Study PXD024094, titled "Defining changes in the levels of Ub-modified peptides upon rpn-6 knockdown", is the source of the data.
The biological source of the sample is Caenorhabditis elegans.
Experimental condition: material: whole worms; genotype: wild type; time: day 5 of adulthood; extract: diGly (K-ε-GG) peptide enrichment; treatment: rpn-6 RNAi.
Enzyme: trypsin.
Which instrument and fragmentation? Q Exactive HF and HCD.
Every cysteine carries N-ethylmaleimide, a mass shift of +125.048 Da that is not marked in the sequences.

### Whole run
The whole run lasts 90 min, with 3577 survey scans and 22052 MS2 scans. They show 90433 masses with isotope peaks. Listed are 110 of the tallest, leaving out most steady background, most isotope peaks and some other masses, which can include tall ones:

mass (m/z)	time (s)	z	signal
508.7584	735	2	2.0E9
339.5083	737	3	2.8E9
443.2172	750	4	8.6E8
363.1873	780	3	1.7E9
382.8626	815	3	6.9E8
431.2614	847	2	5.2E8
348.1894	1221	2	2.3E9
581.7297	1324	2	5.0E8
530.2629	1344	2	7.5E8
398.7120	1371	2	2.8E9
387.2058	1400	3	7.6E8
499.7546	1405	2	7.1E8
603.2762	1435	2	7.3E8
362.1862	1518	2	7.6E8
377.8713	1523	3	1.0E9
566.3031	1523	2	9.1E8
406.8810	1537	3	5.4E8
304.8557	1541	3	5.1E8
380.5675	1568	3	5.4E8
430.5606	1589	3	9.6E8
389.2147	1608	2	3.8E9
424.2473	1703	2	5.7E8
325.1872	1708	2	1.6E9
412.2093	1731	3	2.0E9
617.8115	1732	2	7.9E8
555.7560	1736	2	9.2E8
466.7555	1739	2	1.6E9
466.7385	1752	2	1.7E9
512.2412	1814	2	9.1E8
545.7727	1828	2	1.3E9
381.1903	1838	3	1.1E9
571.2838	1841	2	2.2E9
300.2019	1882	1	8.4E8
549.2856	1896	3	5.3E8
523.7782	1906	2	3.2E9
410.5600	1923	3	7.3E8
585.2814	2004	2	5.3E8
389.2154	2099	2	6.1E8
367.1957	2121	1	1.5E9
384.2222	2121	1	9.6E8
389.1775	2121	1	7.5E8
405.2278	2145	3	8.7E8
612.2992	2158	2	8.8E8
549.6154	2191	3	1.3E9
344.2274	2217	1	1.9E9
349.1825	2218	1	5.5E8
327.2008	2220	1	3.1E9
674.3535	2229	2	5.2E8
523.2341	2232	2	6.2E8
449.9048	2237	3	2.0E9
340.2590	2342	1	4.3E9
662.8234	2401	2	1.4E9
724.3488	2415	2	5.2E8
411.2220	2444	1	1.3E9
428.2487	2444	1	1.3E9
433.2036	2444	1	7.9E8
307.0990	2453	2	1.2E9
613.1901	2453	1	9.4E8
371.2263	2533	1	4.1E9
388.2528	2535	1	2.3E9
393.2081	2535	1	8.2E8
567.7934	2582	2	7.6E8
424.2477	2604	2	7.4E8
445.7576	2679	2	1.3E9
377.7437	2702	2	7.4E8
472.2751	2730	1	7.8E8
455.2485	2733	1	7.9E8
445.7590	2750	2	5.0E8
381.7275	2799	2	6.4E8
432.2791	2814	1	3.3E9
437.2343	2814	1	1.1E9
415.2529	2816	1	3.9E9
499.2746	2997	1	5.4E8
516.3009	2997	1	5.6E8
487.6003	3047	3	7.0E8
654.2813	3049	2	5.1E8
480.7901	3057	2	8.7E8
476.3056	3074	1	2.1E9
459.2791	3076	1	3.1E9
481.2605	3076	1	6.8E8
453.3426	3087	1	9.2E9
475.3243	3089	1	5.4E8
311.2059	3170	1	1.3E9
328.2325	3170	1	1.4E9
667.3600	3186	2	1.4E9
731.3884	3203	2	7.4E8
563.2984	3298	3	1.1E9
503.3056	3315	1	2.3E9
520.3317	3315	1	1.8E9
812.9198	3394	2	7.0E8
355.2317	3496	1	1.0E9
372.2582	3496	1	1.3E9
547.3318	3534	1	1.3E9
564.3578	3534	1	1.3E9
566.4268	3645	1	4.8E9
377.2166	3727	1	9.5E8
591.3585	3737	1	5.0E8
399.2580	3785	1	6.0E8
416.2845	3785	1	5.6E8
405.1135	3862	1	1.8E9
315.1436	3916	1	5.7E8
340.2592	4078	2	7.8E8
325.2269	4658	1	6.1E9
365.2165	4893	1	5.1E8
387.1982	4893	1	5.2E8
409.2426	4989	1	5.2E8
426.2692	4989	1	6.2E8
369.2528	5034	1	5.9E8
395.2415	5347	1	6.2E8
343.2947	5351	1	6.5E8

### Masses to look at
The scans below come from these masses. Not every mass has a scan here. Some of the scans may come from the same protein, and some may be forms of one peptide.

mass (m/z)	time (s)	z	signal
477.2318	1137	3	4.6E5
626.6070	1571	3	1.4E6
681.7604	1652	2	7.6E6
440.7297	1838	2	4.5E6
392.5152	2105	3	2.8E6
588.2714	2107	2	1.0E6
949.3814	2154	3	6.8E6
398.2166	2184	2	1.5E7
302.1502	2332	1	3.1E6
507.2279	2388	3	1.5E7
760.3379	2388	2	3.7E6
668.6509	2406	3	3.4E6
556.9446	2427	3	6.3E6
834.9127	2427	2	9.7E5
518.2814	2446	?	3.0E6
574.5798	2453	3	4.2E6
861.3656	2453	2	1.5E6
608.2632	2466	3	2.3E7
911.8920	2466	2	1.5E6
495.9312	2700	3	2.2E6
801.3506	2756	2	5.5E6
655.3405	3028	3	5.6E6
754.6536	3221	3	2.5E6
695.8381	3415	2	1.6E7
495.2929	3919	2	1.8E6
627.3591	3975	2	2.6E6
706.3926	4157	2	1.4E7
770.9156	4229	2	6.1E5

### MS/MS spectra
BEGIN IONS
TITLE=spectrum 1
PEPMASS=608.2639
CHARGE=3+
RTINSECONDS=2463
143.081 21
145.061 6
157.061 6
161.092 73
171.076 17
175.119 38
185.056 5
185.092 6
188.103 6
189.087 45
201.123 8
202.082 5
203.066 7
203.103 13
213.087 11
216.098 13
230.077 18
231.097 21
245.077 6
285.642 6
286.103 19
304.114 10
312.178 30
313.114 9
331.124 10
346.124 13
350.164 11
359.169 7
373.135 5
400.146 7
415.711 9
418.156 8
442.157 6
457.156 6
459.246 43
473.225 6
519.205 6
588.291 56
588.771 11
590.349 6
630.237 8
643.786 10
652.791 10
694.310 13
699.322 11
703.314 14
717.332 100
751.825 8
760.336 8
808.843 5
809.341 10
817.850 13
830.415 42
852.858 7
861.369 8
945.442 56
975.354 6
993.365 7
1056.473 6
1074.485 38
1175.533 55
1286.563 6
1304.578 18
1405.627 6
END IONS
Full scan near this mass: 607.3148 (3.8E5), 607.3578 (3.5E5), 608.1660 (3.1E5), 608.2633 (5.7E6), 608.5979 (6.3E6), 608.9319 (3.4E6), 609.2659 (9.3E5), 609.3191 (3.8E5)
First choice: TSDNTETEDIEEFHR
ID confidence: very high
From: Vitellogenin-2 (vit-2, P05690)
Fragment matches:
m/z 161.092: a2
m/z 171.076: b2-H2O
m/z 175.119: y1
m/z 185.056: internal SD-H2O
m/z 188.103: internal NT-CO
m/z 189.087: b2
m/z 202.082: internal DN-CO
m/z 203.066: internal SD
m/z 203.103: internal TE-CO
m/z 213.087: internal TE-H2O
m/z 216.098: internal NT
m/z 230.077: internal DN
m/z 231.097: internal TE
m/z 245.077: internal ED
m/z 285.642: y4-H2O^2+
m/z 286.103: b3-H2O
m/z 304.114: b3
m/z 312.178: y2
m/z 313.114: internal DNT-H2O
m/z 331.124: internal DNT
m/z 346.124: internal TED
m/z 350.164: y5-H2O^2+
m/z 359.169: y5^2+
m/z 400.146: b4-H2O
m/z 415.711: y6^2+
m/z 418.156: b4
m/z 459.246: y3
m/z 473.225: y7^2+
m/z 519.205: b5
m/z 588.291: y4
m/z 630.237: b6-H2O
m/z 643.786: y10-H2O^2+
m/z 652.791: y10^2+
m/z 694.310: y11-H2O^2+
m/z 699.322: y5-H2O
m/z 703.314: y11^2+
m/z 717.332: y5
m/z 751.825: y12-NH3^2+
m/z 760.336: y12^2+
m/z 808.843: y13-H2O^2+
m/z 809.341: y13-NH3^2+
m/z 817.850: y13^2+
m/z 830.415: y6
m/z 852.858: y14-NH3^2+
m/z 861.369: y14^2+
m/z 945.442: y7
m/z 975.354: b9-H2O
m/z 993.365: b9
m/z 1056.473: y8-H2O
m/z 1074.485: y8
m/z 1175.533: y9
m/z 1286.563: y10-H2O
m/z 1304.578: y10
m/z 1405.627: y11

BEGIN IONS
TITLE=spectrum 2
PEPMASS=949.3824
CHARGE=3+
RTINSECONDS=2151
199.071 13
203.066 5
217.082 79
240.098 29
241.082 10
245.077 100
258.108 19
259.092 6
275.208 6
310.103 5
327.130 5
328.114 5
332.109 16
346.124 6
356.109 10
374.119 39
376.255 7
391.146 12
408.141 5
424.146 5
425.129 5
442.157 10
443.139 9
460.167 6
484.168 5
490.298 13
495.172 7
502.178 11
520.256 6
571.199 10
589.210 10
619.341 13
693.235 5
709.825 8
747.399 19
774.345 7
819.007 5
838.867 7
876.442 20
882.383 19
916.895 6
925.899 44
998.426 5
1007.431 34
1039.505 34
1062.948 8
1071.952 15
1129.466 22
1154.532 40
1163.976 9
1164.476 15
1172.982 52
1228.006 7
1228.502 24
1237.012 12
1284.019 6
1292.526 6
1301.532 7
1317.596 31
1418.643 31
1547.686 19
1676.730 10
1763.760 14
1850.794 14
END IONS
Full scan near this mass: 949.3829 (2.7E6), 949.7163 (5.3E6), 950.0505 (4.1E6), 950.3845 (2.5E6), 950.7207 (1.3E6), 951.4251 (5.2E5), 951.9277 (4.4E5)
First choice: DEEQSDEYSSEETYDYEQENTKK
ID confidence: very high
From: Vitellogenin-2 (vit-2, P05690)
Fragment matches:
m/z 203.066: internal SD
m/z 217.082: a2
m/z 240.098: internal EQ-H2O
m/z 241.082: internal EE-H2O
m/z 245.077: b2
m/z 258.108: internal EQ
m/z 259.092: internal EE
m/z 275.208: y2
m/z 332.109: internal SDE
m/z 346.124: a3
m/z 356.109: b3-H2O
m/z 374.119: b3
m/z 376.255: y3
m/z 408.141: internal DEY
m/z 460.167: internal EQSD
m/z 484.168: b4-H2O
m/z 490.298: y4
m/z 495.172: internal SDEY
m/z 502.178: b4
m/z 520.256: y8^2+
m/z 571.199: b5-H2O
m/z 589.210: b5
m/z 619.341: y5
m/z 709.825: y11^2+
m/z 747.399: y6
m/z 774.345: y12^2+
m/z 838.867: y13^2+
m/z 876.442: y7
m/z 882.383: y14^2+
m/z 916.895: y15-H2O^2+
m/z 925.899: y15^2+
m/z 998.426: y16-H2O^2+
m/z 1007.431: y16^2+
m/z 1039.505: y8
m/z 1062.948: y17-H2O^2+
m/z 1071.952: y17^2+
m/z 1129.466: y18^2+
m/z 1154.532: y9
m/z 1163.976: y19-H2O^2+
m/z 1164.476: y19-NH3^2+
m/z 1172.982: y19^2+
m/z 1228.006: y20-H2O^2+
m/z 1228.502: y20-NH3^2+
m/z 1237.012: y20^2+
m/z 1292.526: y21-H2O^2+
m/z 1301.532: y21^2+
m/z 1317.596: y10
m/z 1418.643: y11
m/z 1547.686: y12
m/z 1676.730: y13
m/z 1763.760: y14
m/z 1850.794: y15

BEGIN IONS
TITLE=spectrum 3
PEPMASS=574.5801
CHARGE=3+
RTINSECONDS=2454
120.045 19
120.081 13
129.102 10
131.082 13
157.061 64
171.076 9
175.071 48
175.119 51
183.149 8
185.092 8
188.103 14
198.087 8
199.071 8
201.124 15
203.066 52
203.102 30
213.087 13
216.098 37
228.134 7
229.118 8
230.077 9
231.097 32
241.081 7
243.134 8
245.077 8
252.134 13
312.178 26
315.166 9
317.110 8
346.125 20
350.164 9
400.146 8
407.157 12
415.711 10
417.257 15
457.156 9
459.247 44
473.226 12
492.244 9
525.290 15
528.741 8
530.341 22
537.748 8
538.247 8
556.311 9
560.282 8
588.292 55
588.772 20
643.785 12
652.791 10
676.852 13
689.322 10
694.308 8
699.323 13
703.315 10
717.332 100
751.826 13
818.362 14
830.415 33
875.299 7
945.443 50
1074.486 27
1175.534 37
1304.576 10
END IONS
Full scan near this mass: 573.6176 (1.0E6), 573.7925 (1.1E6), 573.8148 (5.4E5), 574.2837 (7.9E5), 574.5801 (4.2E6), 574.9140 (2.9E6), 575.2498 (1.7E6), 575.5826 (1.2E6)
Against scan 1, the neutral mass is about 101.05 Da lighter. Shared peaks include that scan's y6^2+, y7, y7^2+, y8, y9, y10, y10^2+ and y11^2+. Moved by the same mass: that scan's b3 to 203.066 (b2 here), b4 to 317.110 (b3 here).
First choice: SDNTETEDIEEFHR
ID confidence: very high
From: Vitellogenin-2 (vit-2, P05690)
Fragment matches:
m/z 120.081: immonium F
m/z 175.071: a2
m/z 175.119: y1
m/z 188.103: internal NT-CO
m/z 198.087: internal NT-H2O
m/z 201.124: internal DI-CO
m/z 203.066: b2
m/z 203.102: internal TE-CO
m/z 213.087: internal TE-H2O
m/z 216.098: internal NT
m/z 229.118: internal DI
m/z 230.077: internal DN
m/z 231.097: internal TE
m/z 243.134: internal IE
m/z 245.077: internal ED
m/z 312.178: y2
m/z 317.110: b3
m/z 346.125: internal TED
m/z 350.164: y5-H2O^2+
m/z 400.146: b4-H2O
m/z 415.711: y6^2+
m/z 459.247: y3
m/z 473.226: y7^2+
m/z 528.741: y8-H2O^2+
m/z 537.748: y8^2+
m/z 538.247: y8^2+ iso1
m/z 588.292: y4
m/z 643.785: y10-H2O^2+
m/z 652.791: y10^2+
m/z 694.308: y11-H2O^2+
m/z 699.323: y5-H2O
m/z 703.315: y11^2+
m/z 717.332: y5
m/z 751.826: y12-NH3^2+
m/z 830.415: y6
m/z 875.299: b8-NH3
m/z 945.443: y7
m/z 1074.486: y8
m/z 1175.534: y9
m/z 1304.576: y10

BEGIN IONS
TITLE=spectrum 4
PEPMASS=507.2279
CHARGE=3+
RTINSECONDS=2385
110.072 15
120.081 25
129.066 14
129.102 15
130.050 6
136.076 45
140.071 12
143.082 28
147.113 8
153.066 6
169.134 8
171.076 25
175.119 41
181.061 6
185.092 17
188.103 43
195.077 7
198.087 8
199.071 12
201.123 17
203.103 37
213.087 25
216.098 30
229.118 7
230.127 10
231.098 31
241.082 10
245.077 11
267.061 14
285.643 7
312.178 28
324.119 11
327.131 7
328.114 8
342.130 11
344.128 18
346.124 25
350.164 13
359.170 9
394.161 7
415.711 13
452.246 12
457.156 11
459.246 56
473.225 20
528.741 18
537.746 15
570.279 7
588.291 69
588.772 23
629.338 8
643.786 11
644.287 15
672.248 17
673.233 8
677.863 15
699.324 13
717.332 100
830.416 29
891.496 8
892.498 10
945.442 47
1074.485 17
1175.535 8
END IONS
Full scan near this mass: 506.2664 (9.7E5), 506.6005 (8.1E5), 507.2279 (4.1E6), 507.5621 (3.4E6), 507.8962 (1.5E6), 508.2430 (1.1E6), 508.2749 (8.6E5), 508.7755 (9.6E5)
Relative to scan 3, the neutral mass is about 202.06 Da lighter. The peaks in common include that scan's y5, y6, y6^2+, y7, y7^2+, y8, y8^2+ and y9.
First choice: NTETEDIEEFHR
ID confidence: very high
From: Vitellogenin-2 (vit-2, P05690)
Fragment matches:
m/z 110.072: immonium H
m/z 120.081: immonium F
m/z 175.119: y1
m/z 188.103: a2
m/z 198.087: b2-H2O
m/z 199.071: b2-NH3
m/z 201.123: internal DI-CO
m/z 203.103: internal TE-CO
m/z 213.087: internal TE-H2O
m/z 216.098: b2
m/z 229.118: internal DI
m/z 230.127: y3^2+
m/z 231.098: internal TE
m/z 245.077: internal ED
m/z 285.643: y4-H2O^2+
m/z 312.178: y2
m/z 327.131: b3-H2O
m/z 328.114: b3-NH3
m/z 346.124: internal TED
m/z 350.164: y5-H2O^2+
m/z 359.170: y5^2+
m/z 415.711: y6^2+
m/z 459.246: y3
m/z 473.225: y7^2+
m/z 528.741: y8-H2O^2+
m/z 537.746: y8^2+
m/z 570.279: y4-H2O
m/z 588.291: y4
m/z 643.786: y10-H2O^2+
m/z 644.287: y10-H2O^2+ iso1
m/z 672.248: b6-H2O
m/z 673.233: b6-NH3
m/z 699.324: y5-H2O
m/z 717.332: y5
m/z 830.416: y6
m/z 945.442: y7
m/z 1074.485: y8
m/z 1175.535: y9

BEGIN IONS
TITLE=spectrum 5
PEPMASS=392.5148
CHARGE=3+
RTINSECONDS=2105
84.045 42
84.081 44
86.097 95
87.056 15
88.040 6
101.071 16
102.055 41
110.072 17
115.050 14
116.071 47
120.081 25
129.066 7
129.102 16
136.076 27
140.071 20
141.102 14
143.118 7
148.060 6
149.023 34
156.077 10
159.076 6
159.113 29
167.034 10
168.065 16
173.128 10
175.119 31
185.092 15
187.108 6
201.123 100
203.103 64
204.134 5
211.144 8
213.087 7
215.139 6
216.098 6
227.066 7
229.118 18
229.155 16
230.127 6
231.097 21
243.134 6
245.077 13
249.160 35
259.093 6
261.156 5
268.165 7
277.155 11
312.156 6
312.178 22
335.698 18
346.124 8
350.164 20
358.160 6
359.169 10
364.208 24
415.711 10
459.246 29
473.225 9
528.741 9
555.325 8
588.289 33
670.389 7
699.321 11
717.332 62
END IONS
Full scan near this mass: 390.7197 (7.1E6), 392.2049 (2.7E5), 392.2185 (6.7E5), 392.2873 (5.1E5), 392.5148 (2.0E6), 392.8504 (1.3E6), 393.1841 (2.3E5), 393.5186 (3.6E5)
Compared with scan 4, this peptide measures about 344.14 Da lighter. Recurring here: that scan's y2, y3, y3^2+, y4, y5, y5^2+, y6^2+ and y7^2+.
First choice: TEDIEEFHR
ID confidence: very high
From: Vitellogenin-2 (vit-2, P05690)
Fragment matches:
m/z 84.045: immonium E-H2O
m/z 86.097: immonium L/I
m/z 88.040: immonium D
m/z 102.055: immonium E
m/z 110.072: immonium H
m/z 120.081: immonium F
m/z 175.119: y1
m/z 203.103: a2
m/z 213.087: b2-H2O
m/z 230.127: y3^2+
m/z 231.097: b2
m/z 312.178: y2
m/z 346.124: b3
m/z 350.164: y5-H2O^2+
m/z 358.160: internal EDI
m/z 359.169: y5^2+
m/z 415.711: y6^2+
m/z 459.246: y3
m/z 473.225: y7^2+
m/z 528.741: y8-H2O^2+
m/z 588.289: y4
m/z 699.321: y5-H2O
m/z 717.332: y5

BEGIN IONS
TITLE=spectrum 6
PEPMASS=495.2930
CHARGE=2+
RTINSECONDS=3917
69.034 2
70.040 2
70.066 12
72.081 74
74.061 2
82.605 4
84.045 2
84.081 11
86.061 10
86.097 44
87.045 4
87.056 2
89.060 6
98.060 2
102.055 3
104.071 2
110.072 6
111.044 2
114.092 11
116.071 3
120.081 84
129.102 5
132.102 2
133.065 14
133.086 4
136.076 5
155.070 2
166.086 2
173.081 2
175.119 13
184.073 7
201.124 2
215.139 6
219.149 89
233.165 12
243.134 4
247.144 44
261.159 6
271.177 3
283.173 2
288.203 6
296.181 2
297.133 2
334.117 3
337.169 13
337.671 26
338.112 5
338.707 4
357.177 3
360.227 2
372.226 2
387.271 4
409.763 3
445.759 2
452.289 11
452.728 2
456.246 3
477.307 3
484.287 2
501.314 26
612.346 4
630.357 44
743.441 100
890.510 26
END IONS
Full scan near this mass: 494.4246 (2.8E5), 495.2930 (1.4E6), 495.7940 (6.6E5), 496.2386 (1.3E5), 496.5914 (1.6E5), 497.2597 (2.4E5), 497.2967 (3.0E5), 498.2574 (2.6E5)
First choice: VFLENVIR
ID confidence: high
From: Histone H4 (his-1, P62784)
Fragment matches:
m/z 72.081: immonium V
m/z 84.045: immonium E-H2O
m/z 86.097: immonium L/I
m/z 87.056: immonium N
m/z 102.055: immonium E
m/z 120.081: immonium F
m/z 175.119: y1
m/z 215.139: internal LE-CO
m/z 219.149: a2
m/z 233.165: internal FL-CO
m/z 243.134: internal LE
m/z 247.144: b2
m/z 261.159: internal FL
m/z 271.177: y2-NH3
m/z 288.203: y2
m/z 357.177: internal LEN
m/z 360.227: b3
m/z 372.226: y6^2+
m/z 387.271: y3
m/z 445.759: y7^2+
m/z 456.246: internal LENV
m/z 484.287: y4-NH3
m/z 501.314: y4
m/z 612.346: y5-H2O
m/z 630.357: y5
m/z 743.441: y6
m/z 890.510: y7

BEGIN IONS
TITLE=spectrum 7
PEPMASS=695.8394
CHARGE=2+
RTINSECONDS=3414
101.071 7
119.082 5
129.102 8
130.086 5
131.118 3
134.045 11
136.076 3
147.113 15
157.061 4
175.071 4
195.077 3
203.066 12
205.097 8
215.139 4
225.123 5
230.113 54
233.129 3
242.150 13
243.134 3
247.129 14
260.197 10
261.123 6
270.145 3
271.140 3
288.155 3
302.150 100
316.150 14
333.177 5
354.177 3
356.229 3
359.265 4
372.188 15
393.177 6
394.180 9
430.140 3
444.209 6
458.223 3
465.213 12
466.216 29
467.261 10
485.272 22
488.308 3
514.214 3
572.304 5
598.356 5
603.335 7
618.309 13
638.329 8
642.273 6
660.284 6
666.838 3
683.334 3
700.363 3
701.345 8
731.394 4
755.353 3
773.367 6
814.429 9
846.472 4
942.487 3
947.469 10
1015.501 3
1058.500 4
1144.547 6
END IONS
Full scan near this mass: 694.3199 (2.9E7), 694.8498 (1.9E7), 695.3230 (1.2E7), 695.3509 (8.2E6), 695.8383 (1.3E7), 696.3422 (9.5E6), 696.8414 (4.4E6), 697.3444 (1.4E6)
First choice: SDIQSEIK[GG]ELD
ID confidence: very high
From: Tetratricopeptide SHNi-TPR domain-containing protein (nasp-2, O17687)
Fragment matches:
m/z 101.071: immonium Q
m/z 134.045: y1
m/z 175.071: a2
m/z 203.066: b2
m/z 247.129: y2
m/z 288.155: a3
m/z 316.150: b3
m/z 444.209: b4
m/z 458.223: internal IQSE
m/z 467.261: internal EIK[GG]-H2O
m/z 485.272: internal EIK[GG]
m/z 514.214: b5-NH3
m/z 572.304: internal SEIK[GG]
m/z 598.356: internal IK[GG]EL
m/z 618.309: y4
m/z 642.273: b6-H2O
m/z 660.284: b6
m/z 731.394: y5
m/z 755.353: b7-H2O
m/z 773.367: b7
m/z 947.469: y7
m/z 1015.501: b8
m/z 1058.500: y8-NH3
m/z 1144.547: b9

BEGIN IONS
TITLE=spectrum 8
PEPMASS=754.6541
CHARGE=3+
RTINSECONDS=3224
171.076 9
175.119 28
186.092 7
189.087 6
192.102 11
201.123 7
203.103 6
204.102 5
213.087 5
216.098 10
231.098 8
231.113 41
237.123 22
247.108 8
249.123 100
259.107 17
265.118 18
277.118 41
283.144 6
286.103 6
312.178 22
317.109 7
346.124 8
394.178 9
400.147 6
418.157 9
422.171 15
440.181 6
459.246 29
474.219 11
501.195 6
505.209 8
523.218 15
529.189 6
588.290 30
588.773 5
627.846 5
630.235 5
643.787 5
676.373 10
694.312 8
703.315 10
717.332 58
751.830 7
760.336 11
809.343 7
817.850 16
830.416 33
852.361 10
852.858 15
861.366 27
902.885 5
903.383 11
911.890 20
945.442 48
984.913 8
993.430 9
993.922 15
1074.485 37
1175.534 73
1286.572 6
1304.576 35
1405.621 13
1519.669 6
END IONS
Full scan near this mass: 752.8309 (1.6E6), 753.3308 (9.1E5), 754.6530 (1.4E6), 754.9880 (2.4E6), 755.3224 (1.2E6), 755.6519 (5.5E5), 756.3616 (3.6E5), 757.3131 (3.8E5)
Relative to scan 1, this peptide measures about 439.17 Da heavier. Recurring here: scan 1's y8, y9, y10, y11, y11^2+, y12^2+, y13^2+ and y14^2+.
First choice: EFYTSDNTETEDIEEFHR
ID confidence: very high
From: Vitellogenin-2 (vit-2, P05690)
Fragment matches:
m/z 171.076: internal TS-H2O
m/z 175.119: y1
m/z 189.087: internal TS
m/z 203.103: internal TE-CO
m/z 213.087: internal TE-H2O
m/z 216.098: internal NT
m/z 231.098: internal TE
m/z 237.123: internal YT-CO
m/z 247.108: internal YT-H2O
m/z 249.123: a2
m/z 259.107: b2-H2O
m/z 265.118: internal YT
m/z 277.118: b2
m/z 312.178: y2
m/z 317.109: internal SDN
m/z 346.124: internal TED
m/z 418.157: internal TSDN
m/z 422.171: b3-H2O
m/z 440.181: b3
m/z 459.246: y3
m/z 523.218: b4-H2O
m/z 588.290: y4
m/z 643.787: y10-H2O^2+
m/z 694.312: y11-H2O^2+
m/z 703.315: y11^2+
m/z 717.332: y5
m/z 751.830: y12-NH3^2+
m/z 760.336: y12^2+
m/z 809.343: y13-NH3^2+
m/z 817.850: y13^2+
m/z 830.416: y6
m/z 852.361: y14-H2O^2+
m/z 852.858: y14-NH3^2+
m/z 861.366: y14^2+
m/z 902.885: y15-H2O^2+
m/z 903.383: y15-NH3^2+
m/z 911.890: y15^2+
m/z 945.442: y7
m/z 984.913: y16-NH3^2+
m/z 993.430: y16^2+
m/z 1074.485: y8
m/z 1175.534: y9
m/z 1286.572: y10-H2O
m/z 1304.576: y10
m/z 1405.621: y11
m/z 1519.669: y12

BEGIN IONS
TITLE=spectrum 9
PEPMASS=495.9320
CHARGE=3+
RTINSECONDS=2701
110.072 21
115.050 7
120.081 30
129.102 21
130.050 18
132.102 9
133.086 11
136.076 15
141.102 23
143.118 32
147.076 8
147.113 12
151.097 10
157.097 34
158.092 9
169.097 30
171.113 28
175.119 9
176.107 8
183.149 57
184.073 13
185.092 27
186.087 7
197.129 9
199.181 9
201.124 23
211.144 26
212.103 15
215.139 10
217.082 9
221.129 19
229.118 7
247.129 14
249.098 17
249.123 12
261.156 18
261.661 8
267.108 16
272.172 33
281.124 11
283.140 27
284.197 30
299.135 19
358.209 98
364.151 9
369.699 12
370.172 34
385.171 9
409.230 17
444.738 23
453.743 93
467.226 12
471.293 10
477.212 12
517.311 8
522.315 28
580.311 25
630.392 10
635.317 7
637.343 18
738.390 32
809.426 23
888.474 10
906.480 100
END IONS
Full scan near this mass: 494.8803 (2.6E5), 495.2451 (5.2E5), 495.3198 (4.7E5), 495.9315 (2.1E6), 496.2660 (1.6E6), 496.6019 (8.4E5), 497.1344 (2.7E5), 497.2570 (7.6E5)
First choice: SPNAPIPATDLHPR
ID confidence: very high
From: RNAi-Induced Longevity (ril-1, O17694)
Fragment matches:
m/z 110.072: immonium H
m/z 141.102: internal AP-CO
m/z 157.097: a2
m/z 158.092: y1-NH3
m/z 169.097: internal AP
m/z 175.119: y1
m/z 183.149: internal PI-CO
m/z 185.092: b2
m/z 186.087: internal NA
m/z 201.124: internal DL-CO
m/z 211.144: internal PI
m/z 212.103: internal PN
m/z 217.082: internal TD
m/z 229.118: internal DL
m/z 261.661: y4^2+
m/z 272.172: y2
m/z 281.124: b3-H2O
m/z 283.140: internal PNA
m/z 299.135: b3
m/z 369.699: y6^2+
m/z 370.172: b4
m/z 385.171: internal PATD
m/z 409.230: y3
m/z 444.738: y8-H2O^2+
m/z 453.743: y8^2+
m/z 467.226: b5
m/z 522.315: y4
m/z 580.311: b6
m/z 635.317: internal PATDLH
m/z 637.343: y5
m/z 738.390: y6
m/z 809.426: y7
m/z 888.474: y8-H2O
m/z 906.480: y8

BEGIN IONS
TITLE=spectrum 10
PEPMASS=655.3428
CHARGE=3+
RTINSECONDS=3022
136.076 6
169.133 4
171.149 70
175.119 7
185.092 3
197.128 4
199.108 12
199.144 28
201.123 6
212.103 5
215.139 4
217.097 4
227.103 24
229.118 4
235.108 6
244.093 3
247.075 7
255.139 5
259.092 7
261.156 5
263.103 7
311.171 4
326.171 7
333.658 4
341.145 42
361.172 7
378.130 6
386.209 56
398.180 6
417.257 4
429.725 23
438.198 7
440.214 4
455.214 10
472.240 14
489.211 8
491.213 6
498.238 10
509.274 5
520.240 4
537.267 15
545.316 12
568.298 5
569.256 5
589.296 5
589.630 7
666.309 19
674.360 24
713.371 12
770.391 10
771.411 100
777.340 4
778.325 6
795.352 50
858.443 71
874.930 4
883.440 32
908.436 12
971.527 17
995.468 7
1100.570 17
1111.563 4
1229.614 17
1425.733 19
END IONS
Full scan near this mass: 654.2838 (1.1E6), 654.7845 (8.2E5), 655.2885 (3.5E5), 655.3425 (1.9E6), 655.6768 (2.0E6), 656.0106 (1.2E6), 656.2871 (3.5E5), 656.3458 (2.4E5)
First choice: VVPENPVEEISPEQK[GG]R
ID confidence: very high
From: Tetratricopeptide SHNi-TPR domain-containing protein (nasp-2, O17687)
Fragment matches:
m/z 169.133: internal VP-CO
m/z 171.149: a2
m/z 175.119: y1
m/z 185.092: internal SP
m/z 197.128: internal VP
m/z 199.108: internal PE-CO
m/z 199.144: b2
m/z 201.123: internal IS
m/z 212.103: internal NP
m/z 227.103: internal PE
m/z 229.118: internal VE
m/z 244.093: internal EN
m/z 259.092: internal EE
m/z 311.171: internal NPV
m/z 326.171: internal VPE
m/z 341.145: internal PEN
m/z 386.209: y5^2+
m/z 417.257: y2
m/z 429.725: y6^2+
m/z 438.198: internal PENP
m/z 440.214: internal VPEN
m/z 455.214: internal PVEE
m/z 537.267: internal PENPV
m/z 545.316: y3
m/z 568.298: internal PVEEI
m/z 589.296: y14^3+
m/z 589.630: y14^3+ iso1
m/z 666.309: internal PENPVE
m/z 674.360: y4
m/z 713.371: y11^2+
m/z 770.391: y12^2+
m/z 771.411: y5
m/z 858.443: y6
m/z 874.930: y14-NH3^2+
m/z 883.440: y14^2+
m/z 971.527: y7
m/z 1100.570: y8
m/z 1229.614: y9
m/z 1425.733: y11

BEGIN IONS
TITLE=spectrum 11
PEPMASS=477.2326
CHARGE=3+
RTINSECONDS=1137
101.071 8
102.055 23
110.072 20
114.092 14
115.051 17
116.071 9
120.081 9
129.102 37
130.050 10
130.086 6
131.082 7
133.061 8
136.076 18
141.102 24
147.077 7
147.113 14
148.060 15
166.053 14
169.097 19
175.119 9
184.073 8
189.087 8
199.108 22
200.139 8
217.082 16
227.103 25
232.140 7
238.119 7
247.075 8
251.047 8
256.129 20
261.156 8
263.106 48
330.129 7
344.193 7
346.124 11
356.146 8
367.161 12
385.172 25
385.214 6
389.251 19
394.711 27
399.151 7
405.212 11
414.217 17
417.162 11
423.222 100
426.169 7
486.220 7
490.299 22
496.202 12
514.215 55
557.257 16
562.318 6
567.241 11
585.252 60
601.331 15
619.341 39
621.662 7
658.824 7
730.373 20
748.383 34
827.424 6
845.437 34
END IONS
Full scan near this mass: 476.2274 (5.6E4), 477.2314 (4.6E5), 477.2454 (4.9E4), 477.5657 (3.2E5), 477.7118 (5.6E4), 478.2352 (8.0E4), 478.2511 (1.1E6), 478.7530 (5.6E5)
First choice: PASEEAPEETK[GG]K
ID confidence: very high
From: Tetratricopeptide SHNi-TPR domain-containing protein (nasp-2, O17687)
Fragment matches:
m/z 102.055: immonium E
m/z 129.102: y1-H2O
m/z 130.086: y1-NH3
m/z 141.102: a2
m/z 147.113: y1
m/z 169.097: b2
m/z 189.087: internal SE-CO
m/z 199.108: internal PE-CO
m/z 217.082: internal SE
m/z 227.103: internal PE
m/z 238.119: b3-H2O
m/z 256.129: b3
m/z 330.129: internal EEA
m/z 344.193: internal TK[GG]
m/z 346.124: internal SEE
m/z 356.146: internal PEE
m/z 367.161: b4-H2O
m/z 385.172: b4
m/z 389.251: y2
m/z 414.217: y6-H2O^2+
m/z 417.162: internal ASEE
m/z 423.222: y6^2+
m/z 486.220: a5
m/z 490.299: y3
m/z 496.202: b5-H2O
m/z 514.215: b5
m/z 557.257: a6
m/z 567.241: b6-H2O
m/z 585.252: b6
m/z 601.331: y4-H2O
m/z 619.341: y4
m/z 730.373: y5-H2O
m/z 748.383: y5
m/z 827.424: y6-H2O
m/z 845.437: y6

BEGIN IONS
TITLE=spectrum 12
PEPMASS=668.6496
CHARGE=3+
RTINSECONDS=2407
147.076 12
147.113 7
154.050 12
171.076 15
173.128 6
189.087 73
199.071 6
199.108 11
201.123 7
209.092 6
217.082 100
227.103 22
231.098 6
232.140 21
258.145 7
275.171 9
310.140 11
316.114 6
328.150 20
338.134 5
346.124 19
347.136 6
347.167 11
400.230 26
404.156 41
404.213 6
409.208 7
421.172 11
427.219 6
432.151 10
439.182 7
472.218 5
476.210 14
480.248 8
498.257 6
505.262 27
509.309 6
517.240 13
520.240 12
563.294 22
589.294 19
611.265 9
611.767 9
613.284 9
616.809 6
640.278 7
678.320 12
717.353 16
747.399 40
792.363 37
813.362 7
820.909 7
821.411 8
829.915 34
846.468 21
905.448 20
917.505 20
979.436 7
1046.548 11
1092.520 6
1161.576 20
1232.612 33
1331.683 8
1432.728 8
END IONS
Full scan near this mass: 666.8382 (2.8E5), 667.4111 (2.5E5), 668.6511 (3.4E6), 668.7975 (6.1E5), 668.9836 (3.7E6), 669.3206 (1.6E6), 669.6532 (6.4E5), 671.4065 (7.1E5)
First choice: SEEPETVADEAVK[GG]TEQK
ID confidence: very high
From: Tetratricopeptide SHNi-TPR domain-containing protein (nasp-2, O17687)
Fragment matches:
m/z 147.113: y1
m/z 173.128: internal TV-CO
m/z 189.087: a2
m/z 199.071: b2-H2O
m/z 199.108: internal EP-CO
m/z 201.123: internal TV
m/z 209.092: internal EP-H2O
m/z 217.082: b2
m/z 227.103: internal EP
m/z 231.098: internal ET
m/z 258.145: y2-NH3
m/z 275.171: y2
m/z 310.140: internal PET-H2O
m/z 316.114: internal ADE
m/z 328.150: internal PET
m/z 346.124: b3
m/z 404.213: y3
m/z 427.219: internal PETV
m/z 498.257: internal PETVA
m/z 505.262: y4
m/z 613.284: internal PETVAD
m/z 616.809: y10^2+
m/z 747.399: y5
m/z 792.363: b14-NH3^2+
m/z 820.909: y14-H2O^2+
m/z 821.411: y14-H2O^2+ iso1
m/z 829.915: y14^2+
m/z 846.468: y6
m/z 917.505: y7
m/z 1046.548: y8
m/z 1161.576: y9
m/z 1232.612: y10
m/z 1331.683: y11
m/z 1432.728: y12

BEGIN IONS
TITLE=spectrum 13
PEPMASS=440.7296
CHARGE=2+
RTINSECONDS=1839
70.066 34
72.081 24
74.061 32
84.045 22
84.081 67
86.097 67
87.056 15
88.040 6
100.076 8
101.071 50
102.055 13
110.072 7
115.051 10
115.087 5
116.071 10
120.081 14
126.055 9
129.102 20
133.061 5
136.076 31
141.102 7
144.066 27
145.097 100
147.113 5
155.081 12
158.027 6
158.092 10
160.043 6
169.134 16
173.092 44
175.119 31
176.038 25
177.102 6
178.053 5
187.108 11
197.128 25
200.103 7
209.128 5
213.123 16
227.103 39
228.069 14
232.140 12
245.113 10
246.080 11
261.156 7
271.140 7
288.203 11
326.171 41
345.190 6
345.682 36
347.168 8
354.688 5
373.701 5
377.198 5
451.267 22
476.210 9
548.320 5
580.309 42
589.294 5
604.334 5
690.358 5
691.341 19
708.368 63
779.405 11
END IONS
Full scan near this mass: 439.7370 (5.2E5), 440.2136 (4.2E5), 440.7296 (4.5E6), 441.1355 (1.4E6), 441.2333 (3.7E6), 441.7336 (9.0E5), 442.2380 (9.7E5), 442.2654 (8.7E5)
First choice: TAQELYR
ID confidence: low
Not ruled out: TAQEYLR - very low
The evidence is split between these peptides.
Fragment matches for the leading candidate:
m/z 74.061: a1
m/z 84.045: immonium E-H2O
m/z 86.097: immonium L/I
m/z 101.071: immonium Q
m/z 102.055: immonium E
m/z 136.076: immonium Y
m/z 145.097: a2
m/z 155.081: b2-H2O
m/z 158.092: y1-NH3
m/z 173.092: b2
m/z 175.119: y1
m/z 200.103: internal AQ
m/z 345.682: y5-H2O^2+
m/z 354.688: y5^2+
m/z 451.267: y3
m/z 580.309: y4
m/z 690.358: y5-H2O
m/z 691.341: y5-NH3
m/z 708.368: y5
m/z 779.405: y6

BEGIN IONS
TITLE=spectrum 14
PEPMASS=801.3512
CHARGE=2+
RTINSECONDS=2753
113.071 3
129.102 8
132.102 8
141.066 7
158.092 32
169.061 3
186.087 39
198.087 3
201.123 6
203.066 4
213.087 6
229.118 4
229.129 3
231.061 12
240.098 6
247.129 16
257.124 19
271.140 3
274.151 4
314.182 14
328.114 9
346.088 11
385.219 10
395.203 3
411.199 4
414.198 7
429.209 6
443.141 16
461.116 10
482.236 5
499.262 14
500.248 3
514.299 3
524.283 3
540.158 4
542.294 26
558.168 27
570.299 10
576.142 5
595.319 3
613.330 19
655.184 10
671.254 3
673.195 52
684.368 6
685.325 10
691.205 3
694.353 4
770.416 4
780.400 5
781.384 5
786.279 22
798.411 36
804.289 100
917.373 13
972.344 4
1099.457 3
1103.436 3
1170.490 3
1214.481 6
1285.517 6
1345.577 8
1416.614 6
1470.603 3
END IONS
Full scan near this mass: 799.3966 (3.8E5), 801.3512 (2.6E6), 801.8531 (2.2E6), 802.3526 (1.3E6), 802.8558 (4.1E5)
First choice: NAAK[GG]ADLPDDDDDL
ID confidence: very high
From: GTP-binding nuclear protein ran-1 (ran-1, O17915)
Fragment matches:
m/z 132.102: y1
m/z 158.092: a2
m/z 169.061: b2-NH3
m/z 186.087: b2
m/z 203.066: internal DD-CO
m/z 213.087: internal PD
m/z 229.118: y2-H2O
m/z 229.129: a3
m/z 231.061: internal DD
m/z 240.098: b3-NH3
m/z 247.129: y2
m/z 257.124: b3
m/z 314.182: internal AK[GG]
m/z 328.114: internal PDD
m/z 346.088: internal DDD
m/z 385.219: internal AAK[GG]
m/z 429.209: internal K[GG]AD
m/z 443.141: internal PDDD
m/z 461.116: internal DDDD
m/z 482.236: b4-NH3
m/z 499.262: b4
m/z 500.248: internal AK[GG]AD
m/z 542.294: internal K[GG]ADL
m/z 558.168: internal PDDDD
m/z 570.299: b5
m/z 673.195: internal PDDDDD
m/z 685.325: b6
m/z 770.416: a7
m/z 780.400: b7-H2O
m/z 781.384: b7-NH3
m/z 786.279: y7-H2O
m/z 798.411: b7
m/z 804.289: y7
m/z 917.373: y8
m/z 1103.436: y10
m/z 1345.577: y11
m/z 1416.614: y12
m/z 1470.603: b13

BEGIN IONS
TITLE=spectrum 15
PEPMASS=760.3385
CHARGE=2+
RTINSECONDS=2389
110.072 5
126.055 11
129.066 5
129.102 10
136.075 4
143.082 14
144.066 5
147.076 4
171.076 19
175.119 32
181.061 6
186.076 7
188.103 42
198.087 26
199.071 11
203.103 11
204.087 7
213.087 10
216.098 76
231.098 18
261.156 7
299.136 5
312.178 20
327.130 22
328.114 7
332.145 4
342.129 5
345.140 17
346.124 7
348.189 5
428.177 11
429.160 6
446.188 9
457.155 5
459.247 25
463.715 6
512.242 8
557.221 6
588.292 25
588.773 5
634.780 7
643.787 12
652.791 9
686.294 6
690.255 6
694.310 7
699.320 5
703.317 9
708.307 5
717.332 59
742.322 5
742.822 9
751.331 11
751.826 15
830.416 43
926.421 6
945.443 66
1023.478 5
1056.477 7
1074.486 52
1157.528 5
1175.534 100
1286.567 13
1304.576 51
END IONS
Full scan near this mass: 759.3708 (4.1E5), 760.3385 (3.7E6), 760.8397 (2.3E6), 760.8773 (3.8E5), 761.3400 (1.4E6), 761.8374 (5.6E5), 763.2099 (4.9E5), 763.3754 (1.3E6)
The same neutral mass as scan 4, in a different charge state and at about the same time. The peaks in common include scan 4's y2, y3, y4, y5, y6, y7, y8 and y9.
First choice: NTETEDIEEFHR
ID confidence: very high
From: Vitellogenin-2 (vit-2, P05690)
Fragment matches:
m/z 110.072: immonium H
m/z 175.119: y1
m/z 188.103: a2
m/z 198.087: b2-H2O
m/z 199.071: b2-NH3
m/z 203.103: internal TE-CO
m/z 213.087: internal TE-H2O
m/z 216.098: b2
m/z 231.098: internal TE
m/z 312.178: y2
m/z 327.130: b3-H2O
m/z 328.114: b3-NH3
m/z 332.145: internal TET
m/z 345.140: b3
m/z 346.124: internal TED
m/z 428.177: b4-H2O
m/z 429.160: b4-NH3
m/z 446.188: b4
m/z 459.247: y3
m/z 557.221: b5-H2O
m/z 588.292: y4
m/z 643.787: y10-H2O^2+
m/z 652.791: y10^2+
m/z 690.255: b6
m/z 694.310: y11-H2O^2+
m/z 699.320: y5-H2O
m/z 703.317: y11^2+
m/z 717.332: y5
m/z 751.331: parent-H2O^2+
m/z 751.826: parent-NH3^2+
m/z 830.416: y6
m/z 945.443: y7
m/z 1056.477: y8-H2O
m/z 1074.486: y8
m/z 1157.528: y9-H2O
m/z 1175.534: y9
m/z 1286.567: y10-H2O
m/z 1304.576: y10

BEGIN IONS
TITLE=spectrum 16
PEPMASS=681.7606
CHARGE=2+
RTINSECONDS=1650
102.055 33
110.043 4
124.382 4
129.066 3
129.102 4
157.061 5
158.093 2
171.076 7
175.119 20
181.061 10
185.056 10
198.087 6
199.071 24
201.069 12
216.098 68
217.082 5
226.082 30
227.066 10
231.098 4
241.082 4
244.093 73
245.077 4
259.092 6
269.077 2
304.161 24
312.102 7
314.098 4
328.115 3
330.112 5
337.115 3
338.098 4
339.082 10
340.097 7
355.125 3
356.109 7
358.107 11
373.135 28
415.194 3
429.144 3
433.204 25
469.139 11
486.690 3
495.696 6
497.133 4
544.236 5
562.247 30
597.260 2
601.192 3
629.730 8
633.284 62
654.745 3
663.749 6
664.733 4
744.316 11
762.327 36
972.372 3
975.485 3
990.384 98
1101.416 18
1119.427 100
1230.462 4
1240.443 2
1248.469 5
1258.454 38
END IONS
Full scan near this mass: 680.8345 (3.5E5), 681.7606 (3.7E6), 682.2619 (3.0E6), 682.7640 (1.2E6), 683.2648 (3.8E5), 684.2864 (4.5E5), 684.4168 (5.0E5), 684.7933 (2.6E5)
First choice: NEECEAEEER
ID confidence: very high
From: Vitellogenin-2 (vit-2, P05690) (or a close relative)
Fragment matches:
m/z 102.055: immonium E
m/z 158.093: y1-NH3
m/z 175.119: y1
m/z 216.098: a2
m/z 226.082: b2-H2O
m/z 227.066: b2-NH3
m/z 231.098: internal EE-CO
m/z 241.082: internal EE-H2O
m/z 244.093: b2
m/z 259.092: internal EE
m/z 304.161: y2
m/z 330.112: internal EC-CO
m/z 340.097: internal EC-H2O
m/z 355.125: b3-H2O
m/z 356.109: b3-NH3
m/z 358.107: internal EC
m/z 373.135: b3
m/z 415.194: y3-H2O
m/z 429.144: internal CEA
m/z 433.204: y3
m/z 486.690: y7-H2O^2+
m/z 495.696: y7^2+
m/z 544.236: y4-H2O
m/z 562.247: y4
m/z 601.192: b4
m/z 633.284: y5
m/z 744.316: y6-H2O
m/z 762.327: y6
m/z 972.372: y7-H2O
m/z 990.384: y7
m/z 1101.416: y8-H2O
m/z 1119.427: y8
m/z 1230.462: y9-H2O
m/z 1248.469: y9

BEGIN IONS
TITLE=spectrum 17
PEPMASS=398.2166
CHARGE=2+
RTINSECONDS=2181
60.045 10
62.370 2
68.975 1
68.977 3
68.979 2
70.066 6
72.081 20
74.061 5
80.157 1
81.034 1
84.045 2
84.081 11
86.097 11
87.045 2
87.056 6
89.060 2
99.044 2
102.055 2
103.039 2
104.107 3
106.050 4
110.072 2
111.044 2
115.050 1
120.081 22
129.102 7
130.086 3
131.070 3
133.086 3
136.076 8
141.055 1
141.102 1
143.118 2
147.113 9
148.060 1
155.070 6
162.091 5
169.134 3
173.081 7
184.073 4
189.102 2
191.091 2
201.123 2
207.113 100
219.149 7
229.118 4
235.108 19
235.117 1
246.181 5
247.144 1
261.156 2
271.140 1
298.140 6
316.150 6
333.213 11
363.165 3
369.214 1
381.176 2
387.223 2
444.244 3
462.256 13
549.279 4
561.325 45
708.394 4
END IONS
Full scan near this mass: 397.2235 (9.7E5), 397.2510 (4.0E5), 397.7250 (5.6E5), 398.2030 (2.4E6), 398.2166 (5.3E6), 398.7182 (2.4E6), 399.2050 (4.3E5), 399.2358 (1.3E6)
First choice: SFVESVK
ID confidence: very high
From: Vitellogenin-2 (vit-2, P05690) (or a close relative)
Fragment matches:
m/z 60.045: a1
m/z 72.081: immonium V
m/z 84.045: immonium E-H2O
m/z 84.081: immonium K-NH3
m/z 102.055: immonium E
m/z 120.081: immonium F
m/z 129.102: y1-H2O
m/z 130.086: y1-NH3
m/z 147.113: y1
m/z 201.123: internal VE-CO
m/z 207.113: a2
m/z 219.149: internal FV-CO
m/z 229.118: internal VE
m/z 235.108: b2
m/z 246.181: y2
m/z 247.144: internal FV
m/z 298.140: internal VES-H2O
m/z 316.150: internal VES
m/z 333.213: y3
m/z 444.244: y4-H2O
m/z 462.256: y4
m/z 561.325: y5
m/z 708.394: y6

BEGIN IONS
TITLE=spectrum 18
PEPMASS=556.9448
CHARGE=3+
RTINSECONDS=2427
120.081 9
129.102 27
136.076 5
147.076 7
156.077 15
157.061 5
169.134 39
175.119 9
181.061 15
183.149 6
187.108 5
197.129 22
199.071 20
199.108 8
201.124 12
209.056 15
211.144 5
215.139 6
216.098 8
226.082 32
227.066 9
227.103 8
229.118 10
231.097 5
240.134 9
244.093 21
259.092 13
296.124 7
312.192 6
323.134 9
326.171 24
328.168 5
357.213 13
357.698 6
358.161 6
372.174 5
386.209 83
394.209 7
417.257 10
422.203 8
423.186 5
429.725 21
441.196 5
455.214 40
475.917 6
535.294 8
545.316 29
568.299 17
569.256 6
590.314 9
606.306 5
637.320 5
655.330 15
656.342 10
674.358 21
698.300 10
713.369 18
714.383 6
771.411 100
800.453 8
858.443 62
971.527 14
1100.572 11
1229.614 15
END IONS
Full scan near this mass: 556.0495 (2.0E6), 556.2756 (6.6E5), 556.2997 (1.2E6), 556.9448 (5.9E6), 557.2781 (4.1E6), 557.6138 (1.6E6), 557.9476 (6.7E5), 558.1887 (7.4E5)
Compared with scan 10, the neutral mass is about 295.19 Da lighter. Shared peaks include scan 10's y5, y5^2+, y6, y6^2+, y7, y8, y9 and y11^2+.
First choice: ENPVEEISPEQK[GG]R
ID confidence: very high
From: Tetratricopeptide SHNi-TPR domain-containing protein (nasp-2, O17687)
Fragment matches:
m/z 169.134: internal PV-CO
m/z 175.119: y1
m/z 197.129: internal PV
m/z 199.108: internal PE-CO
m/z 201.124: internal IS
m/z 216.098: a2
m/z 226.082: b2-H2O
m/z 227.066: b2-NH3
m/z 227.103: internal PE
m/z 229.118: internal VE
m/z 231.097: internal EE-CO
m/z 244.093: b2
m/z 259.092: internal EE
m/z 323.134: b3-H2O
m/z 326.171: internal PVE
m/z 358.161: internal VEE
m/z 372.174: internal EEI
m/z 386.209: y5^2+
m/z 417.257: y2
m/z 422.203: b4-H2O
m/z 423.186: b4-NH3
m/z 429.725: y6^2+
m/z 455.214: internal PVEE
m/z 475.917: y11^3+
m/z 545.316: y3
m/z 568.299: internal PVEEI
m/z 569.256: b5
m/z 606.306: y9-H2O^2+
m/z 655.330: internal PVEEIS
m/z 656.342: y4-H2O
m/z 674.358: y4
m/z 698.300: b6
m/z 713.369: y11^2+
m/z 771.411: y5
m/z 858.443: y6
m/z 971.527: y7
m/z 1100.572: y8
m/z 1229.614: y9

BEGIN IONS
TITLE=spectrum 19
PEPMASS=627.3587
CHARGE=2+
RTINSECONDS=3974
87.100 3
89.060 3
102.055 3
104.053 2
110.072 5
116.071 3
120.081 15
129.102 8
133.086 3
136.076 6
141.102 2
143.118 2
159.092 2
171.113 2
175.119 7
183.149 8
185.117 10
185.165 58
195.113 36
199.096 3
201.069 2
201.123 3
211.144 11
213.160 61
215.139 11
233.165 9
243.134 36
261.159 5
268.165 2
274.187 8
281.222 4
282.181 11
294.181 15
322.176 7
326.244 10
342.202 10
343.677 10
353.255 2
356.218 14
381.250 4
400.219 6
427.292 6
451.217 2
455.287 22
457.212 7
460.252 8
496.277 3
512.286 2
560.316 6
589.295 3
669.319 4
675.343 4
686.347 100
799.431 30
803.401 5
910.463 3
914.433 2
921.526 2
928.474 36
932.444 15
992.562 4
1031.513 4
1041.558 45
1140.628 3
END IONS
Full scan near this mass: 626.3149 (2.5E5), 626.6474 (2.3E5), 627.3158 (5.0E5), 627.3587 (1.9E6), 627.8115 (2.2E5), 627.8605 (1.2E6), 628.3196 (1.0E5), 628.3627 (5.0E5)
First choice: IVIELPEGEVR
ID confidence: very high
From: Vitellogenin-2 (vit-2, P05690) (or a close relative)
Fragment matches:
m/z 102.055: immonium E
m/z 175.119: y1
m/z 183.149: internal LP-CO
m/z 185.165: a2
m/z 211.144: internal LP
m/z 213.160: b2
m/z 215.139: internal IE-CO
m/z 243.134: internal IE
m/z 274.187: y2
m/z 326.244: b3
m/z 342.202: internal VIE
m/z 343.677: y6^2+
m/z 356.218: internal IEL
m/z 400.219: y7^2+
m/z 427.292: a4
m/z 455.287: b4
m/z 460.252: y4
m/z 589.295: y5
m/z 669.319: y6-NH3
m/z 686.347: y6
m/z 799.431: y7
m/z 910.463: y8-H2O
m/z 928.474: y8
m/z 1041.558: y9
m/z 1140.628: y10

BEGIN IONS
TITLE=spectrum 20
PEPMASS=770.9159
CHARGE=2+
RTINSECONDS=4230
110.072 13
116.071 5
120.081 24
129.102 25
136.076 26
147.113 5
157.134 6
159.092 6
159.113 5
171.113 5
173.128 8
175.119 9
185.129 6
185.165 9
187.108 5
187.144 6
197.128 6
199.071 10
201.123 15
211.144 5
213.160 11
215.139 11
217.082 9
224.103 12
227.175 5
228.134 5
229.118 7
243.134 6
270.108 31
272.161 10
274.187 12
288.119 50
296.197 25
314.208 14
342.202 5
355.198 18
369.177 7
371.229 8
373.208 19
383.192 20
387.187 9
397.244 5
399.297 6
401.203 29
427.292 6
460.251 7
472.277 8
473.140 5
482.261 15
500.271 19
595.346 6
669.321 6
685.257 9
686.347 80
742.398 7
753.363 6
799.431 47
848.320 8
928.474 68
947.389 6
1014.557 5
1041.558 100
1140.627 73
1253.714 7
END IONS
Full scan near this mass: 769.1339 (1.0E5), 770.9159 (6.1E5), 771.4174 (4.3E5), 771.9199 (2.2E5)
Relative to scan 19, this peptide measures about 287.11 Da heavier. The peaks in common include scan 19's y1, y2, y4, y6, y7, y8, y9 and y10. Shifted by that mass: that scan's b2 to 500.271 (b5 here), b4 to 742.398 (b7 here).
First choice: ESAIVIELPEGEVR
ID confidence: very high
From: Vitellogenin-2 (vit-2, P05690)
Fragment matches:
m/z 157.134: internal AI-CO
m/z 175.119: y1
m/z 185.129: internal AI
m/z 185.165: internal IV-CO
m/z 199.071: b2-H2O
m/z 201.123: internal EV-CO
m/z 211.144: internal LP
m/z 213.160: internal IV
m/z 215.139: internal IE-CO
m/z 217.082: b2
m/z 229.118: internal EV
m/z 243.134: internal IE
m/z 270.108: b3-H2O
m/z 272.161: internal SAI
m/z 274.187: y2
m/z 288.119: b3
m/z 342.202: internal VIE
m/z 371.229: internal SAIV
m/z 373.208: a4
m/z 383.192: b4-H2O
m/z 401.203: b4
m/z 460.251: y4
m/z 472.277: a5
m/z 482.261: b5-H2O
m/z 500.271: b5
m/z 595.346: b6-H2O
m/z 669.321: y6-NH3
m/z 686.347: y6
m/z 742.398: b7
m/z 799.431: y7
m/z 928.474: y8
m/z 1041.558: y9
m/z 1140.627: y10
m/z 1253.714: y11

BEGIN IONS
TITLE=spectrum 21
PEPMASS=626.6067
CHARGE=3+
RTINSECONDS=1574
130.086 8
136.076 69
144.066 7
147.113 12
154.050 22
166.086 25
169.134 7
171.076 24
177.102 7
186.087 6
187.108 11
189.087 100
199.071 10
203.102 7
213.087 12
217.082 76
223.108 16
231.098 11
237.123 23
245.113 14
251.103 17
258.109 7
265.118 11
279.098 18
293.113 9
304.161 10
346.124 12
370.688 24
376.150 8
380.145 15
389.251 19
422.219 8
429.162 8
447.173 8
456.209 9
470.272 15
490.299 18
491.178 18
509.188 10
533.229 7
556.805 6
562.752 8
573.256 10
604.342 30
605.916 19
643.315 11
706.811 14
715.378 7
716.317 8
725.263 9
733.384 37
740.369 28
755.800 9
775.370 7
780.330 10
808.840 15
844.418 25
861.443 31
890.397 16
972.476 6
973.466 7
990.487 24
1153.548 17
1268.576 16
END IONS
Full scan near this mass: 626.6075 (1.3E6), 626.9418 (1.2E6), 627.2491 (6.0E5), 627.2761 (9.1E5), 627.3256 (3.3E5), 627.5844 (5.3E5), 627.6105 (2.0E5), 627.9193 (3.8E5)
First choice: SEETYDYEQENTK[GG]K
ID confidence: very high
From: Vitellogenin-2 (vit-2, P05690)
Fragment matches:
m/z 130.086: y1-NH3
m/z 136.076: immonium Y
m/z 147.113: y1
m/z 189.087: a2
m/z 199.071: b2-H2O
m/z 203.102: internal ET-CO
m/z 213.087: internal ET-H2O
m/z 217.082: b2
m/z 231.098: internal ET
m/z 237.123: internal TY-CO
m/z 251.103: internal YD-CO
m/z 258.109: internal EQ
m/z 265.118: internal TY
m/z 279.098: internal YD
m/z 293.113: internal YE
m/z 346.124: b3
m/z 380.145: internal TYD
m/z 389.251: y2
m/z 422.219: y6-H2O^2+
m/z 429.162: b4-H2O
m/z 447.173: b4
m/z 490.299: y3
m/z 509.188: internal ETYD
m/z 604.342: y4
m/z 715.378: y5-H2O
m/z 716.317: y10^2+
m/z 725.263: b6
m/z 733.384: y5
m/z 844.418: y6-NH3
m/z 861.443: y6
m/z 972.476: y7-H2O
m/z 973.466: y7-NH3
m/z 990.487: y7
m/z 1153.548: y8
m/z 1268.576: y9

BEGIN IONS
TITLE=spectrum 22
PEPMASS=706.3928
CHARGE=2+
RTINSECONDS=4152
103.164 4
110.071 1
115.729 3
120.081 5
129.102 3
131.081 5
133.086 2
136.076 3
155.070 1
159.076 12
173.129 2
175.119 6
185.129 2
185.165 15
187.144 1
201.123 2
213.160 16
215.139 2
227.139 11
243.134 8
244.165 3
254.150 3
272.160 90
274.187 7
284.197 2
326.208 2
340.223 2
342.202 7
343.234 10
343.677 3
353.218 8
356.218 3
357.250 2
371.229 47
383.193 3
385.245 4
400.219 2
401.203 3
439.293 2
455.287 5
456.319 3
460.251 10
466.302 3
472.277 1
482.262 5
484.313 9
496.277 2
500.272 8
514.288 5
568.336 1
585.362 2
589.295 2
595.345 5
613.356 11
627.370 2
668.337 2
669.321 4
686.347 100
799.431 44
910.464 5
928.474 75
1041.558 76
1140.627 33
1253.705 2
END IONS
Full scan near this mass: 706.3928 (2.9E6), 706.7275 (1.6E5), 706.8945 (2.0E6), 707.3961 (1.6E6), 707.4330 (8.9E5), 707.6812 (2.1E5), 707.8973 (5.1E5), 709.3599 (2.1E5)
Against scan 20, the neutral mass is about 129.05 Da lighter. Shared peaks include that scan's y2, y4, y6, y7, y8, y9, y10 and y11. Moved by the same mass: that scan's b3 to 159.076 (b2 here), b4 to 272.160 (b3 here), b5 to 371.229 (b4 here), b7 to 613.356 (b6 here).
First choice: SAIVIELPEGEVR
ID confidence: very high
From: Vitellogenin-2 (vit-2, P05690)
Fragment matches:
m/z 131.081: a2
m/z 159.076: b2
m/z 175.119: y1
m/z 185.129: internal AI
m/z 185.165: internal IV-CO
m/z 213.160: internal IV
m/z 215.139: internal IE-CO
m/z 243.134: internal IE
m/z 244.165: a3
m/z 254.150: b3-H2O
m/z 272.160: b3
m/z 274.187: y2
m/z 284.197: internal AIV
m/z 342.202: internal VIE
m/z 343.234: a4
m/z 343.677: y6^2+
m/z 353.218: b4-H2O
m/z 356.218: internal IEL
m/z 371.229: b4
m/z 400.219: y7^2+
m/z 455.287: internal IVIE
m/z 456.319: a5
m/z 460.251: y4
m/z 466.302: b5-H2O
m/z 484.313: b5
m/z 585.362: a6
m/z 589.295: y5
m/z 595.345: b6-H2O
m/z 613.356: b6
m/z 668.337: y6-H2O
m/z 669.321: y6-NH3
m/z 686.347: y6
m/z 799.431: y7
m/z 910.464: y8-H2O
m/z 928.474: y8
m/z 1041.558: y9
m/z 1140.627: y10
m/z 1253.705: y11

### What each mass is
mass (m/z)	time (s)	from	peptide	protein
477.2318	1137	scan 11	PASEEAPEETK[GG]K	nasp-2
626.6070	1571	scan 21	SEETYDYEQENTK[GG]K	vit-2
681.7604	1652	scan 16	NEECEAEEER	vit-2 (or a close relative)
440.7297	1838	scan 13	TAQELYR (uncertain)	-
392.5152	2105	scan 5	TEDIEEFHR	vit-2
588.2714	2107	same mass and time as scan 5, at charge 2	TEDIEEFHR	vit-2
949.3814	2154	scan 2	DEEQSDEYSSEETYDYEQENTKK	vit-2
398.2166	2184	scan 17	SFVESVK	vit-2 (or a close relative)
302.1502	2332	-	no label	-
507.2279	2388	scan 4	NTETEDIEEFHR	vit-2
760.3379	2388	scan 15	NTETEDIEEFHR	vit-2
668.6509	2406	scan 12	SEEPETVADEAVK[GG]TEQK	nasp-2
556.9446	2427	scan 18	ENPVEEISPEQK[GG]R	nasp-2
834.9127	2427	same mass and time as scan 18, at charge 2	ENPVEEISPEQK[GG]R	nasp-2
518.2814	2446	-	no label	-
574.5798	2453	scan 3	SDNTETEDIEEFHR	vit-2
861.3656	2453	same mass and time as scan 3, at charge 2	SDNTETEDIEEFHR	vit-2
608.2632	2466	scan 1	TSDNTETEDIEEFHR	vit-2
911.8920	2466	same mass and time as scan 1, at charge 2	TSDNTETEDIEEFHR	vit-2
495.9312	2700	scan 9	SPNAPIPATDLHPR	ril-1
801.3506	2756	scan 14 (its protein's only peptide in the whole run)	NAAK[GG]ADLPDDDDDL	ran-1 (rests on one peptide)
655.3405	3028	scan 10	VVPENPVEEISPEQK[GG]R	nasp-2
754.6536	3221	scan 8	EFYTSDNTETEDIEEFHR	vit-2
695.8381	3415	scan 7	SDIQSEIK[GG]ELD	nasp-2
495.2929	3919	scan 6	VFLENVIR	his-1
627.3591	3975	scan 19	IVIELPEGEVR	vit-2 (or a close relative)
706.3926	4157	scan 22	SAIVIELPEGEVR	vit-2
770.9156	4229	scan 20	ESAIVIELPEGEVR	vit-2

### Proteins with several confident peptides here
- Scans 1, 2, 3, 4, 5, 8, 15, 16, 17, 19, 20, 21 and 22: 12 peptides of Vitellogenin-2 (vit-2, P05690). These scans cover residues 1404-1417, 1450-1467, 1473-1482, 1495-1517 and 1599-1605 of its 1613 residues. 3 of the peptides could also come from a close relative.
- Scans 7, 10, 11, 12 and 18: 5 peptides of Tetratricopeptide SHNi-TPR domain-containing protein (nasp-2, O17687). These scans cover residues 119-134, 248-264, 471-481 and 542-553 of its 582 residues.